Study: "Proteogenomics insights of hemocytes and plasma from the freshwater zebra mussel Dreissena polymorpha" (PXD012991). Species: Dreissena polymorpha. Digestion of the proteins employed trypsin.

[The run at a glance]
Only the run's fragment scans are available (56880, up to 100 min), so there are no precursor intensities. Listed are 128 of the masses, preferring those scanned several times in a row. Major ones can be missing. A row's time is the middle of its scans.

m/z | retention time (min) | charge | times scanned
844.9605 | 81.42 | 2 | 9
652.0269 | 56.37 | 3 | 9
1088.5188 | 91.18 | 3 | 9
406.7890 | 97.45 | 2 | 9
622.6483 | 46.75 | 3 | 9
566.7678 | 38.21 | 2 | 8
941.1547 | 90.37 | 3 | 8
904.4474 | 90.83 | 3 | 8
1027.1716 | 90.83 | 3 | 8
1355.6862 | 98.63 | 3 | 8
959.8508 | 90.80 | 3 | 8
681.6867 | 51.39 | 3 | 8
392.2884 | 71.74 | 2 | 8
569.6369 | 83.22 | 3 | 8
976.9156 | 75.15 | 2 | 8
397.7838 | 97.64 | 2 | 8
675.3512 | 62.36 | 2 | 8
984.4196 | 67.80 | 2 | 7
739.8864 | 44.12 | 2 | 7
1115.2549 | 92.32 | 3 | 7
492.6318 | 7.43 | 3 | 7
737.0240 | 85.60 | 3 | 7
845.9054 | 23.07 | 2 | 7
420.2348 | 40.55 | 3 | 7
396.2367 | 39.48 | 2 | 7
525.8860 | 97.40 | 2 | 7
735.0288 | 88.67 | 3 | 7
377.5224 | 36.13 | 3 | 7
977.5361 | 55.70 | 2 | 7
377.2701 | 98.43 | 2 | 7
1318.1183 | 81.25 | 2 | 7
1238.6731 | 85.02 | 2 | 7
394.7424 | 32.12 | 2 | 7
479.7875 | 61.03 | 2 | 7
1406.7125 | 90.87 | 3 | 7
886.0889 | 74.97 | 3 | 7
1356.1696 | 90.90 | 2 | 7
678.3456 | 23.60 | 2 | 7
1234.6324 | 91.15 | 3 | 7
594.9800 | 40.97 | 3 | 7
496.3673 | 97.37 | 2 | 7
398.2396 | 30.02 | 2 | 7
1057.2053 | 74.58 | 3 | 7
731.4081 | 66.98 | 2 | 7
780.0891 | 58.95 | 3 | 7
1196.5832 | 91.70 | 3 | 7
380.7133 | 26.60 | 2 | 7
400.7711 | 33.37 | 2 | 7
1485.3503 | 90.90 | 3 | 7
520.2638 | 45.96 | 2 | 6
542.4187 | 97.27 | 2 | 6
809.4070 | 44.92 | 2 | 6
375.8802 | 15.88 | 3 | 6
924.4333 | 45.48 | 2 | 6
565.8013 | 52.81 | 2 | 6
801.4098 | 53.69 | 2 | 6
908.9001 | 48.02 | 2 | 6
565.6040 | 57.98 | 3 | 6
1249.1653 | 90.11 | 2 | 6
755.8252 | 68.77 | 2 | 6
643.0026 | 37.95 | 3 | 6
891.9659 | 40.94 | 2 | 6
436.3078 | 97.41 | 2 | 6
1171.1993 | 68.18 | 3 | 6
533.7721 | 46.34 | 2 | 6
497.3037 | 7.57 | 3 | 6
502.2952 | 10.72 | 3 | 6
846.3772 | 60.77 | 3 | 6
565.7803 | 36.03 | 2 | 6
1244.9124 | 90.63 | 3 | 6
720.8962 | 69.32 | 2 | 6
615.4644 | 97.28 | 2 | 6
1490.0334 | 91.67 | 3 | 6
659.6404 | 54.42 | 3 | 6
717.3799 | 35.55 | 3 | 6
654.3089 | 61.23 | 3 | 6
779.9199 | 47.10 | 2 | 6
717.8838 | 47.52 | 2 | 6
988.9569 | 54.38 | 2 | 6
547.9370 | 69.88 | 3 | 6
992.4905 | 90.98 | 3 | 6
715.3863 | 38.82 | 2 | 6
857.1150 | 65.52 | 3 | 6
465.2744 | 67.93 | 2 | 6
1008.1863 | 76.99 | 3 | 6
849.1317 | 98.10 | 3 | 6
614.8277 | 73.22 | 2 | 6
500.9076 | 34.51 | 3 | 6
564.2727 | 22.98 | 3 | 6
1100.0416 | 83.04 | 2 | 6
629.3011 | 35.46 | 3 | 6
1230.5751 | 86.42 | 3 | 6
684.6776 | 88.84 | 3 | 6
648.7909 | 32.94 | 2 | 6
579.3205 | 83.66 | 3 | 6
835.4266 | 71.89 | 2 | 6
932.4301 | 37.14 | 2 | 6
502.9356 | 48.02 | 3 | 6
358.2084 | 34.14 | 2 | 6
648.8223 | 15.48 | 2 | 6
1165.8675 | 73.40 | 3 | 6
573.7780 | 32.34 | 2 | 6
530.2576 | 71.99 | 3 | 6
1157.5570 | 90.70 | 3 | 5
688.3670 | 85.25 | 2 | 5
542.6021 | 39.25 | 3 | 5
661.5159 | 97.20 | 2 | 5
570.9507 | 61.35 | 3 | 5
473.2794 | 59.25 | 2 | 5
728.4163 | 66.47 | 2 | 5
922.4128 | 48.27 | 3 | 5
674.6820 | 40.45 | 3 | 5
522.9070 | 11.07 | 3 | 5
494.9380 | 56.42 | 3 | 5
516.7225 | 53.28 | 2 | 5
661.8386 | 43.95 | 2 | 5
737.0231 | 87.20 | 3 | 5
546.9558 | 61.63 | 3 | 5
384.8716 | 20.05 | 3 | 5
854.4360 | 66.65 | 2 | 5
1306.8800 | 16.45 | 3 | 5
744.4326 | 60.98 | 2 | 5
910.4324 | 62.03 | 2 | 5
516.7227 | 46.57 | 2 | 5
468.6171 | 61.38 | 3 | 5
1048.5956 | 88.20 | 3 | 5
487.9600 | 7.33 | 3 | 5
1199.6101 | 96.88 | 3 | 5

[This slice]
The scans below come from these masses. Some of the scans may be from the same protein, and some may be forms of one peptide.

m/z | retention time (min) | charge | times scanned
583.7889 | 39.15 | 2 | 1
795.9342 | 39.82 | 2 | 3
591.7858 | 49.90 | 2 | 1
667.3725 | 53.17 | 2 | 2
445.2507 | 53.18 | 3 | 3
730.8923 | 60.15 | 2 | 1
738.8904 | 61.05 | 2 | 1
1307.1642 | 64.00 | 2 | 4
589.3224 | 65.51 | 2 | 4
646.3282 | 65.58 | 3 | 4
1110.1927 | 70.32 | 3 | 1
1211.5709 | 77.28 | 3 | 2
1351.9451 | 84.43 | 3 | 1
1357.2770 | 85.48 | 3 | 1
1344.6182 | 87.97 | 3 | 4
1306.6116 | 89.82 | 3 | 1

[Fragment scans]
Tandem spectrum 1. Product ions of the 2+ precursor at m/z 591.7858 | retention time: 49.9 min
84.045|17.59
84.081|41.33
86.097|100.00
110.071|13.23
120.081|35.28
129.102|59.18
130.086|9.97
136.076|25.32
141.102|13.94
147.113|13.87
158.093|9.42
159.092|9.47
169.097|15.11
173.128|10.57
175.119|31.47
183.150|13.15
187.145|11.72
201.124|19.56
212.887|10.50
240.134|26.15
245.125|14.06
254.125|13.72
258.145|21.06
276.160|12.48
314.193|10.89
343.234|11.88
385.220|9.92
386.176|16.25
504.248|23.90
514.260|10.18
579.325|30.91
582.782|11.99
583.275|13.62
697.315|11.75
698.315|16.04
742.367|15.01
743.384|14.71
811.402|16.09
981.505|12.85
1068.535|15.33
ID: NRDW[Dioxidation]GIFSR (probable, 85%)
From: Jacalin-type lectin domain-containing protein (DPMN_032081, A0A9D4M163)
Fragment ions: imm. L/I at 86.097, imm. F at 120.081, y1-NH3 at 158.093, imm. W at 159.092, y1 at 175.119, y2-NH3 at 245.125, b2-NH3 at 254.125, b3 at 386.176, y5 at 579.325, precursor-H2O++ at 582.782, precursor-NH3++ at 583.275, y8 at 1068.535

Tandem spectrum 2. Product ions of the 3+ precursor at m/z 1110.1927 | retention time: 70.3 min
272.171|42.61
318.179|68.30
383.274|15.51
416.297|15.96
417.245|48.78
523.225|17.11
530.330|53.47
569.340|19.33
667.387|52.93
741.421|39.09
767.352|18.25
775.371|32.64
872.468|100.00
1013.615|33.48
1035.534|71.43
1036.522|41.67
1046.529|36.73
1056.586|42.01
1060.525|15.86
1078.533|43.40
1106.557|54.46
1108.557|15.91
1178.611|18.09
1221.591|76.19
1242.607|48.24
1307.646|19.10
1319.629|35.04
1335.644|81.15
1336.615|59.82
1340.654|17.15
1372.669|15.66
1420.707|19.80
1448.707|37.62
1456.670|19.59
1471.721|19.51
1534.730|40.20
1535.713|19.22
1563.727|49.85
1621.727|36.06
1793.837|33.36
ID: RILGEATMYADNIDTEYEADM[Oxidation]ELHLVNGK at M+1 (secure, 99%)
From: Jacalin-type lectin domain-containing protein (DPMN_032081, A0A9D4M163)
Fragment ions: y3 at 318.179, b3 at 383.274, y4 at 417.245, y5 at 530.330, b5 at 569.340, y6 at 667.387, b7 at 741.421, b8 at 872.468, b9 at 1035.534, b10 at 1106.557, y11-CH4SO at 1178.611, b11 at 1221.591, y11 at 1242.607, a12 at 1307.646, b12 at 1335.644, b13 at 1448.707, y13 at 1534.730, b14 at 1563.727, b16 at 1793.837

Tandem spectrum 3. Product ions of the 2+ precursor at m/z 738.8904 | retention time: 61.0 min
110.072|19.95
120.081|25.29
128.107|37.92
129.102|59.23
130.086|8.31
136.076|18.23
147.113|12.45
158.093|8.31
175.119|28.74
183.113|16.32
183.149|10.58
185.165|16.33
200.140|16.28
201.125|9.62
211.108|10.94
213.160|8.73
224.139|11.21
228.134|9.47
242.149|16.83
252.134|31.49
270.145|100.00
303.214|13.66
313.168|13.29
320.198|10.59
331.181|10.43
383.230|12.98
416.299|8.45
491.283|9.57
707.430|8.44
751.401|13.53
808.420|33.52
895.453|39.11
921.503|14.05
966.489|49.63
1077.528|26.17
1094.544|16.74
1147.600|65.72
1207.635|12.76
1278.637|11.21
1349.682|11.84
ID: [Acetyl]-LNIQASGPYSSVAK (favoured, 80%)
From: Jacalin-type lectin domain-containing protein (DPMN_032081, A0A9D4M163), if the peptide is right
Fragment ions: a1 at 128.107, y1-H2O at 129.102, y1-NH3 at 130.086, imm. Y at 136.076, y1 at 147.113, y2-H2O at 200.140, y2-NH3 at 201.125, internal-NI at 228.134, a2 at 242.149, b2-H2O at 252.134, b2 at 270.145, b3 at 383.230, y5 at 491.283, y7 at 751.401, y8 at 808.420, y9 at 895.453, y10 at 966.489, y11-NH3 at 1077.528, y11 at 1094.544, y12 at 1207.635

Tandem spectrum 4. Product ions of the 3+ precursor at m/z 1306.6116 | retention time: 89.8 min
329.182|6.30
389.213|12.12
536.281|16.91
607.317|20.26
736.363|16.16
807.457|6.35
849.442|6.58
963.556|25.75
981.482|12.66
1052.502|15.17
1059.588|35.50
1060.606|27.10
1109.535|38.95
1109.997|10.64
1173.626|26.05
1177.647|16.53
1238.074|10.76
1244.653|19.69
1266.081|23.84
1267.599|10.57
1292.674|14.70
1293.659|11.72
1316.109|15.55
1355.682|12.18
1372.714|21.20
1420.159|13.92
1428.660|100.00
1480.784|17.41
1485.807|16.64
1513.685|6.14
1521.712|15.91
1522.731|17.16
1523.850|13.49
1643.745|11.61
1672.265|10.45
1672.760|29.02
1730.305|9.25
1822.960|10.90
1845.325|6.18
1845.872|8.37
ID: NLTEDGPFWPEVGSGICCGIFGSSGDDVDRLGFAMLR (uncertain, 60%)
From: Jacalin-type lectin domain-containing protein (DPMN_032081, A0A9D4M163), if the peptide is right
Fragment ions: b3 at 329.182, y7 at 807.457, y8 at 963.556, y21++ at 1109.997, y10 at 1177.647, y11 at 1292.674, y29-H2O++ at 1513.685, y29++ at 1522.731, y35++ at 1845.872

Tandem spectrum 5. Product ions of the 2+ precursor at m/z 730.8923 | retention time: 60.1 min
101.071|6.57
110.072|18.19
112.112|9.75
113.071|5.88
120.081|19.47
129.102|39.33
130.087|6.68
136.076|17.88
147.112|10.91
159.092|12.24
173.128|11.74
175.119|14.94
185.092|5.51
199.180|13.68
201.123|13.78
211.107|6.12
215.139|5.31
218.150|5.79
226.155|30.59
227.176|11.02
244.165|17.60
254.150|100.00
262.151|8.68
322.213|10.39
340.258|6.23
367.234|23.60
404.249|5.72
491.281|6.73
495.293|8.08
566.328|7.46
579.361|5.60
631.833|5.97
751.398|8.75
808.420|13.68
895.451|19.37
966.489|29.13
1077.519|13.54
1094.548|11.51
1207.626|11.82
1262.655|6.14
ID: [Delta:H(2)C(2)]-LNIQASGPYSSVAK (probable, 85%)
From: Jacalin-type lectin domain-containing protein (DPMN_032081, A0A9D4M163)
Fragment ions: imm. Q at 101.071, a1 at 112.112, y1-H2O at 129.102, y1-NH3 at 130.087, imm. Y at 136.076, y1 at 147.112, y2-NH3 at 201.123, y2 at 218.150, a2 at 226.155, b2 at 254.150, b3 at 367.234, y4 at 404.249, y5 at 491.281, b4 at 495.293, b5 at 566.328, y7 at 751.398, y8 at 808.420, y9 at 895.451, y10 at 966.489, y11-NH3 at 1077.519, y11 at 1094.548, y12 at 1207.626

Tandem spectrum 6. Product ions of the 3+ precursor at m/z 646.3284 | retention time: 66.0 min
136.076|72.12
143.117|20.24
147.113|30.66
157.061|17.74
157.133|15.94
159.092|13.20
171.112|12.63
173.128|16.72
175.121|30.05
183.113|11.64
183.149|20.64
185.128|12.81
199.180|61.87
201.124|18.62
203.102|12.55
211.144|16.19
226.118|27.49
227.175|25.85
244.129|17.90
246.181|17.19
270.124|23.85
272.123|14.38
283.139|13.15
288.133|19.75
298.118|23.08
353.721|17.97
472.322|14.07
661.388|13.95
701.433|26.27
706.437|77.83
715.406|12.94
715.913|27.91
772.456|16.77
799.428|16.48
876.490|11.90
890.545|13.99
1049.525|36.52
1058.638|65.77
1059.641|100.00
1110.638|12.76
ID: EWGLSTTLSYSHTVEVK (probable, 90%)
From: Jacalin-type lectin domain-containing protein (DPMN_032081, A0A9D4M163)
Fragment ions: imm. Y at 136.076, y1 at 147.113, imm. W at 159.092, y2 at 246.181, a2 at 288.133, b2-H2O at 298.118, y7 at 799.428, y9 at 1049.525

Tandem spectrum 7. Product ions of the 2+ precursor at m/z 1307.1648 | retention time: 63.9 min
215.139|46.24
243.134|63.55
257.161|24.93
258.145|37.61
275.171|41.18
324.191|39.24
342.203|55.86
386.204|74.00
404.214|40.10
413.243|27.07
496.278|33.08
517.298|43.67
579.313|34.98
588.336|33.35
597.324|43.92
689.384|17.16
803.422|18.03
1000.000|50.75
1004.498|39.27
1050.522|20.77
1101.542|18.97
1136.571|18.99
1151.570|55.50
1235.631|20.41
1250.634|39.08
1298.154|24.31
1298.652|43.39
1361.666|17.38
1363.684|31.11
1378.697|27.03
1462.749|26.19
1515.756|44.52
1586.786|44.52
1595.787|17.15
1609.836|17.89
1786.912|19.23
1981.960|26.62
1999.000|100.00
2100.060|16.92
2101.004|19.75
ID: EIVATTPDTVAHQVFSNNTAIEQK (secure, 99%)
From: Jacalin-type lectin domain-containing protein (DPMN_032081, A0A9D4M163)
Fragment ions: a2 at 215.139, b2 at 243.134, y2-H2O at 257.161, y2-NH3 at 258.145, y2 at 275.171, b3-H2O at 324.191, b3 at 342.203, y3-H2O at 386.204, y3 at 404.214, b4 at 413.243, b5-H2O at 496.278, y4 at 517.298, y5 at 588.336, b6-H2O at 597.324, y6 at 689.384, y7 at 803.422, y18++ at 1000.000, y9 at 1004.498, y19++ at 1050.522, y21++ at 1136.571, y10 at 1151.570, b12 at 1235.631, y11 at 1250.634, precursor-H2O++ at 1298.154, precursor-NH3++ at 1298.652, y12-NH3 at 1361.666, b13 at 1363.684, y12 at 1378.697, b14 at 1462.749, y13 at 1515.756, y14 at 1586.786, b15 at 1609.836, y16 at 1786.912, y18-NH3 at 1981.960, y18 at 1999.000

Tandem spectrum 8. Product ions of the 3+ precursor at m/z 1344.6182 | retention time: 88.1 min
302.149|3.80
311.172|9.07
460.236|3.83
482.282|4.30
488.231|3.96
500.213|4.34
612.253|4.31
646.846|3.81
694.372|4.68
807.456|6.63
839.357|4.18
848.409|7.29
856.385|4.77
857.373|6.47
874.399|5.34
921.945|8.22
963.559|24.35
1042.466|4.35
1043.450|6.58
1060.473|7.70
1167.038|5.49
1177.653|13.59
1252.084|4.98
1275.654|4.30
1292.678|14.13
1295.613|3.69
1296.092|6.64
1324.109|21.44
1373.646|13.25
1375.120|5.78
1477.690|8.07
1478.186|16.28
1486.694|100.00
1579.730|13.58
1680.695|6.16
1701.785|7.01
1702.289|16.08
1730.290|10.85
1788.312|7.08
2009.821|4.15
ID: NLTEDGPFWPEVGSGIC[Carbamidomethyl]C[Carbamidomethyl]GIFGSSGDDVDRLGFAMLR (probable, 90%)
From: Jacalin-type lectin domain-containing protein (DPMN_032081, A0A9D4M163)
Fragment ions: internal-GPF at 302.149, b3-H2O at 311.172, y8++ at 482.282, internal-GPFW at 488.231, y11++ at 646.846, y6 at 694.372, y7 at 807.456, y16++ at 848.409, b8-H2O at 856.385, b8-NH3 at 857.373, b8 at 874.399, y17++ at 921.945, y8 at 963.559, b9-H2O at 1042.466, b9-NH3 at 1043.450, b9 at 1060.473, y21++ at 1167.038, y10 at 1177.653, y23++ at 1252.084, y11-NH3 at 1275.654, y11 at 1292.678, y24++ at 1295.613, y25++ at 1324.109, y26++ at 1373.646, y28-H2O++ at 1477.690, y28-NH3++ at 1478.186, y28++ at 1486.694, y29++ at 1579.730, y31++ at 1701.785, y31++ iso1 at 1702.289, y32++ at 1730.290

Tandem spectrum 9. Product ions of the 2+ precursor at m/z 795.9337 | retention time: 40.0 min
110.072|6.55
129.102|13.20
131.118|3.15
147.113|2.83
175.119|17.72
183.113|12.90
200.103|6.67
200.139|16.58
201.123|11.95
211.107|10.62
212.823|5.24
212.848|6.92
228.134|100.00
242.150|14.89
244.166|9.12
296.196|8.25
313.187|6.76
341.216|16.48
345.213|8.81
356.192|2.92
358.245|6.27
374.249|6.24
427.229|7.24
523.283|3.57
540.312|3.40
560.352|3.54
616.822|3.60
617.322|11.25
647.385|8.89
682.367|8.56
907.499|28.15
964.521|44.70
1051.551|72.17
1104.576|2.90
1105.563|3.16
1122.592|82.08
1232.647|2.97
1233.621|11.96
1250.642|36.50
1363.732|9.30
ID: LNIQASGPYSSVAKR (secure, 99%)
From: Jacalin-type lectin domain-containing protein (DPMN_032081, A0A9D4M163)
Fragment ions: y1 at 175.119, internal-QA at 200.103, a2 at 200.139, b2-NH3 at 211.107, b2 at 228.134, internal-IQ at 242.150, internal-IQA at 313.187, b3 at 341.216, internal-NIQ at 356.192, y3 at 374.249, internal-NIQA at 427.229, b5-NH3 at 523.283, b5 at 540.312, y5 at 560.352, y12-H2O++ at 616.822, y12-NH3++ at 617.322, y6 at 647.385, y13++ at 682.367, y8 at 907.499, y9 at 964.521, y10 at 1051.551, y11-H2O at 1104.576, y11-NH3 at 1105.563, y11 at 1122.592, y12-H2O at 1232.647, y12-NH3 at 1233.621, y12 at 1250.642, y13 at 1363.732

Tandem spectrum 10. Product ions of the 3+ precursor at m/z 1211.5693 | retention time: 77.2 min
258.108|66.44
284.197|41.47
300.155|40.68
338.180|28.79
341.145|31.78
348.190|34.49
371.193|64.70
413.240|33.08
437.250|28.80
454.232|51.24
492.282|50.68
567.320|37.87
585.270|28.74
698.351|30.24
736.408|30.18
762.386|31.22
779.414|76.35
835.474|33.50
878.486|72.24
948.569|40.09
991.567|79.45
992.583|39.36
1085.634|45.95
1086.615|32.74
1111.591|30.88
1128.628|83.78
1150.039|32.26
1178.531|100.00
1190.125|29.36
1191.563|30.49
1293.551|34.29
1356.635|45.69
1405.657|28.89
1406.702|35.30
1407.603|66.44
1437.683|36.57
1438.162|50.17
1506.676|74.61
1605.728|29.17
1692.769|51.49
ID: ILGEATMYADNIDTEYEADM[Oxidation]ELHLVNGK[Carbamyl]VYR (outside chance, 35%)
From: Jacalin-type lectin domain-containing protein (DPMN_032081, A0A9D4M163), if the peptide is right
Fragment ions: internal-GEA at 258.108, b3 at 284.197, internal-LGE at 300.155, y2 at 338.180, internal-LGEA at 371.193, b4 at 413.240, y3 at 437.250, b6-H2O at 567.320, b7-H2O at 698.351, y6-NH3 at 762.386, y6 at 779.414, y7 at 878.486, y8 at 991.567, y9-NH3 at 1111.591, y9 at 1128.628

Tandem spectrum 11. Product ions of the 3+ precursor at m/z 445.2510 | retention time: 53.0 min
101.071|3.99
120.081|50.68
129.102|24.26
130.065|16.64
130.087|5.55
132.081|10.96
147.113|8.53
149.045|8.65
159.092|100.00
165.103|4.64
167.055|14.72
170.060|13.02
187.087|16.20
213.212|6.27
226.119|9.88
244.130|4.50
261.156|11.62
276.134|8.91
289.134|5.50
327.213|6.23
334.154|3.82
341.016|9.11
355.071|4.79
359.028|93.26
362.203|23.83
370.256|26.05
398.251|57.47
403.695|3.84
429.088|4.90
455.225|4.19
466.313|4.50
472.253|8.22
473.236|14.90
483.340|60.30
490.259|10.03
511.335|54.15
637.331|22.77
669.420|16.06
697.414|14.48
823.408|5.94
ID: RLGAIWFQTNK (secure, 99%)
From: Jacalin-type lectin domain-containing protein (DPMN_032081, A0A9D4M163)
Fragment ions: imm. Q at 101.071, imm. F at 120.081, y1-H2O at 129.102, y1-NH3 at 130.087, y1 at 147.113, imm. W at 159.092, y2-NH3 at 244.130, y2 at 261.156, internal-FQ at 276.134, b3 at 327.213, internal-WF at 334.154, y3 at 362.203, a4 at 370.256, b4 at 398.251, y6-NH3++ at 403.695, y4-H2O at 472.253, y4-NH3 at 473.236, a5 at 483.340, y4 at 490.259, b5 at 511.335, y5 at 637.331, a6 at 669.420, b6 at 697.414, y6 at 823.408

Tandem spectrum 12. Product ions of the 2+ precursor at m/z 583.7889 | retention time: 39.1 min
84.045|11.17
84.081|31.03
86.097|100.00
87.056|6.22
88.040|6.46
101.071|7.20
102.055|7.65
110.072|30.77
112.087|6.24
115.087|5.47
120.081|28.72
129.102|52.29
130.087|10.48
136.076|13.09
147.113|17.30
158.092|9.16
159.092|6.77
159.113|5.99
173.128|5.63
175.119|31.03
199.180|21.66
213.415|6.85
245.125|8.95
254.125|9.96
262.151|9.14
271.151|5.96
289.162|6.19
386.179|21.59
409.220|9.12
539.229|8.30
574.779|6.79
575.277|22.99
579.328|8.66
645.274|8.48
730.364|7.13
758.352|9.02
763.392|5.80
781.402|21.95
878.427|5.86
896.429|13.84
Relative to scan 1, this peptide measures about 15.99 Da lighter. The peaks in common include that scan's b3, y1 and y5.
ID: NRDW[Oxidation]GIFSR (probable, 90%)
From: Jacalin-type lectin domain-containing protein (DPMN_032081, A0A9D4M163)
Fragment ions: imm. L/I at 86.097, a1 at 87.056, imm. D at 88.040, imm. R-NH3 at 112.087, imm. F at 120.081, y1-NH3 at 158.092, imm. W at 159.092, y1 at 175.119, y2-NH3 at 245.125, b2-NH3 at 254.125, y2 at 262.151, b2 at 271.151, b3 at 386.179, y3 at 409.220, precursor-H2O++ at 574.779, precursor-NH3++ at 575.277, y5 at 579.328, b5 at 645.274, a6 at 730.364, b6 at 758.352, y6-H2O at 763.392, y6 at 781.402, y7 at 896.429

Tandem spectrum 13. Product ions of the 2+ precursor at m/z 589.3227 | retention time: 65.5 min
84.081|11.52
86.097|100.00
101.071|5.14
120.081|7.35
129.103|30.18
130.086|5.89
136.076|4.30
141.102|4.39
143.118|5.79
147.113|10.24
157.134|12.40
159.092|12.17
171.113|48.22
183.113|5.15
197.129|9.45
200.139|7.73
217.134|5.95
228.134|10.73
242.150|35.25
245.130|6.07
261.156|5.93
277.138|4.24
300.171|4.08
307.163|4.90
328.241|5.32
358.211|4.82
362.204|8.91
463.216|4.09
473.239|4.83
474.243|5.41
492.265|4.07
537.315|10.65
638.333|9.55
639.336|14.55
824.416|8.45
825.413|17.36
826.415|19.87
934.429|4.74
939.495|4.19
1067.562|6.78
Relative to scan 11, the neutral mass is about 156.10 Da lighter. The peaks in common include that scan's y1, y2 and y3. Shifted by that mass: that scan's b3 to 171.113 (b2 here), b4 to 242.150 (b3 here).
ID: LGAIWFQTNK (secure, 99%)
From: Jacalin-type lectin domain-containing protein (DPMN_032081, A0A9D4M163)
Fragment ions: imm. K-NH3 at 84.081, imm. L/I at 86.097, imm. Q at 101.071, imm. F at 120.081, y1-H2O at 129.103, y1-NH3 at 130.086, a2 at 143.118, y1 at 147.113, imm. W at 159.092, b2 at 171.113, b3 at 242.150, y2 at 261.156, internal-IW at 300.171, y3 at 362.204, y4-NH3 at 473.239

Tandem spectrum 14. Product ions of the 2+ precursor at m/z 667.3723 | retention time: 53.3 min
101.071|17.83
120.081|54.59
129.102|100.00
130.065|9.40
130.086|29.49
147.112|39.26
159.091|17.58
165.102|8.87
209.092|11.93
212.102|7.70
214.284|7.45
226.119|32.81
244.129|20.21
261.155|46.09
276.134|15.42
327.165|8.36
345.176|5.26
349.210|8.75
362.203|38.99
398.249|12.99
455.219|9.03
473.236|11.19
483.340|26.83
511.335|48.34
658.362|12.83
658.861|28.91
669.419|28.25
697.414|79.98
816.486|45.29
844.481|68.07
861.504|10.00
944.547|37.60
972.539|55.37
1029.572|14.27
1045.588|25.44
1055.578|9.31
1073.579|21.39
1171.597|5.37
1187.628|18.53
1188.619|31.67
The same neutral mass as scan 11, in a different charge state and at about the same time. Shared peaks include that scan's b4, b5, b6, y1, y2 and y3.
ID: RLGAIWFQTNK (secure, 99%)
From: Jacalin-type lectin domain-containing protein (DPMN_032081, A0A9D4M163)
Fragment ions: imm. Q at 101.071, imm. F at 120.081, y1-H2O at 129.102, y1-NH3 at 130.086, y1 at 147.112, imm. W at 159.091, y2-NH3 at 244.129, y2 at 261.155, internal-FQ at 276.134, y3-NH3 at 345.176, b6++ at 349.210, y3 at 362.203, b4 at 398.249, y4-NH3 at 473.236, a5 at 483.340, b5 at 511.335, precursor-H2O++ at 658.362, precursor-NH3++ at 658.861, a6 at 669.419, b6 at 697.414, a7 at 816.486, b7 at 844.481, a8 at 944.547, b8 at 972.539, a9 at 1045.588, b9-H2O at 1055.578, b9 at 1073.579, b10 at 1187.628

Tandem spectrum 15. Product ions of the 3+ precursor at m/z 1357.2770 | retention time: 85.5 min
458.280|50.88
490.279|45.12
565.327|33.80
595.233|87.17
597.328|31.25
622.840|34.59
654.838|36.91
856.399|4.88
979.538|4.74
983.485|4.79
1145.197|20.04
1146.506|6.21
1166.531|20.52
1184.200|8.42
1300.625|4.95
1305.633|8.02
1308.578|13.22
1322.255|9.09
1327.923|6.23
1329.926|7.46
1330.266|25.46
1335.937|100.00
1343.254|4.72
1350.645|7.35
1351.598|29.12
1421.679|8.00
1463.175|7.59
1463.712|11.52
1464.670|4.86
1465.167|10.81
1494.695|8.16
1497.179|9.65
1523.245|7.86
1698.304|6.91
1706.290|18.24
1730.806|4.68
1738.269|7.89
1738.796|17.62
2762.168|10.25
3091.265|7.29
ID: NLTEDGPFWPEVGSGIC[Carbamidomethyl]C[Carbamidomethyl]GIFGSSGDDVDRLGFAM[Oxidation]LR + a sodium ion in place of a proton (+21.982 Da) (site open) (uncertain, 40%)
From: Jacalin-type lectin domain-containing protein (DPMN_032081, A0A9D4M163), if the peptide is right
Fragment ions: y8-CH4SO++ at 458.280, y8++ at 490.279, y10-CH4SO++ at 565.327, b5 at 595.233, y10++ at 597.328, y11-CH4SO++ at 622.840, y11++ at 654.838, y16++ at 856.399, y8 at 979.538, y21-NH3++ at 1166.531, precursor-CH4SO+++ at 1335.937, precursor-NH3+++ at 1351.598, y13-NH3 at 1463.712, b13 at 1464.670, y28++ at 1494.695, y32-CH4SO++ at 1706.290, y32++ at 1738.269, b26 at 2762.168, b29 at 3091.265

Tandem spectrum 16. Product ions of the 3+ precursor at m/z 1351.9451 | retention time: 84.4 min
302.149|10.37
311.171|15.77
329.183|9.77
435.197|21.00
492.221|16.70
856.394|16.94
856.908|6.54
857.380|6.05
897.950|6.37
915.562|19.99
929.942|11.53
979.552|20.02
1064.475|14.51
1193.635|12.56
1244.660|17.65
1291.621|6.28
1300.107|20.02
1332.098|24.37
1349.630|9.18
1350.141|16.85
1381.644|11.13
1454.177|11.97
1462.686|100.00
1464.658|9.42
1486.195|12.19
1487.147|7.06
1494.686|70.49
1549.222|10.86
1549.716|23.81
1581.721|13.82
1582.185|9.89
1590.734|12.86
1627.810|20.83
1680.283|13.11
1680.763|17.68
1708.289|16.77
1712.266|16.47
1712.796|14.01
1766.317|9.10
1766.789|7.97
ID: NLTEDGPFWPEVGSGIC[Carbamidomethyl]C[Carbamidomethyl]GIFGSSGDDVDRLGFAMLR + a sodium ion in place of a proton (+21.982 Da) (site open) (uncertain, 40%)
From: Jacalin-type lectin domain-containing protein (DPMN_032081, A0A9D4M163), if the peptide is right
Fragment ions: b3-H2O at 311.171, b3 at 329.183, b8-H2O at 856.394, b8-NH3 at 857.380, b13 at 1464.658, y29-H2O++ at 1581.721, y29++ at 1590.734, b31++ at 1680.763, y31++ at 1712.796

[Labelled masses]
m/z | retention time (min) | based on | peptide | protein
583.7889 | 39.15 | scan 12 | NRDW[Oxidation]GIFSR | Jacalin-type lectin domain-containing protein (A0A9D4M163)
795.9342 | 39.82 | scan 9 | LNIQASGPYSSVAKR | Jacalin-type lectin domain-containing protein (A0A9D4M163)
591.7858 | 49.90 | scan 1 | NRDW[Dioxidation]GIFSR | Jacalin-type lectin domain-containing protein (A0A9D4M163)
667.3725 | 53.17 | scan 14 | RLGAIWFQTNK | Jacalin-type lectin domain-containing protein (A0A9D4M163)
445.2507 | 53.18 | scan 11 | RLGAIWFQTNK | Jacalin-type lectin domain-containing protein (A0A9D4M163)
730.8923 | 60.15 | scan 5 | [Delta:H(2)C(2)]-LNIQASGPYSSVAK | Jacalin-type lectin domain-containing protein (A0A9D4M163)
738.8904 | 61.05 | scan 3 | [Acetyl]-LNIQASGPYSSVAK (uncertain) | Jacalin-type lectin domain-containing protein (A0A9D4M163), if the peptide is right
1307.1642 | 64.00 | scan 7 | EIVATTPDTVAHQVFSNNTAIEQK | Jacalin-type lectin domain-containing protein (A0A9D4M163)
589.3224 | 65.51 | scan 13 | LGAIWFQTNK | Jacalin-type lectin domain-containing protein (A0A9D4M163)
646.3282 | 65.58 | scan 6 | EWGLSTTLSYSHTVEVK | Jacalin-type lectin domain-containing protein (A0A9D4M163)
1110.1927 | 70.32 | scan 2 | RILGEATMYADNIDTEYEADM[Oxidation]ELHLVNGK at M+1 | Jacalin-type lectin domain-containing protein (A0A9D4M163)
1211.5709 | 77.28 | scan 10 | ILGEATMYADNIDTEYEADM[Oxidation]ELHLVNGK[Carbamyl]VYR (only a guess) | Jacalin-type lectin domain-containing protein (A0A9D4M163), if the peptide is right
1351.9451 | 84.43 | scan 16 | NLTEDGPFWPEVGSGIC[Carbamidomethyl]C[Carbamidomethyl]GIFGSSGDDVDRLGFAMLR with a sodium ion in place of a proton (+21.982 Da) (unlocalised) (only a guess) | Jacalin-type lectin domain-containing protein (A0A9D4M163), if the peptide is right
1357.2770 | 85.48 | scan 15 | NLTEDGPFWPEVGSGIC[Carbamidomethyl]C[Carbamidomethyl]GIFGSSGDDVDRLGFAM[Oxidation]LR, carrying a sodium ion in place of a proton (+21.982 Da) at an undetermined site (only a guess) | Jacalin-type lectin domain-containing protein (A0A9D4M163), if the peptide is right
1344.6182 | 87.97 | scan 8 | NLTEDGPFWPEVGSGIC[Carbamidomethyl]C[Carbamidomethyl]GIFGSSGDDVDRLGFAMLR | Jacalin-type lectin domain-containing protein (A0A9D4M163)
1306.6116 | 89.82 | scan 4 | NLTEDGPFWPEVGSGICCGIFGSSGDDVDRLGFAMLR (uncertain) | Jacalin-type lectin domain-containing protein (A0A9D4M163), if the peptide is right

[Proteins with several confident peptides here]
- Scans 1, 2, 5, 6, 7, 8, 9, 11, 12, 13 and 14: 9 peptides of Jacalin-type lectin domain-containing protein (DPMN_032081, A0A9D4M163). These scans cover residues 117-131, 133-189, 207-230, 244-260 and 306-334 of its 365 residues. Scans 3, 4, 10, 15 and 16 may belong here too.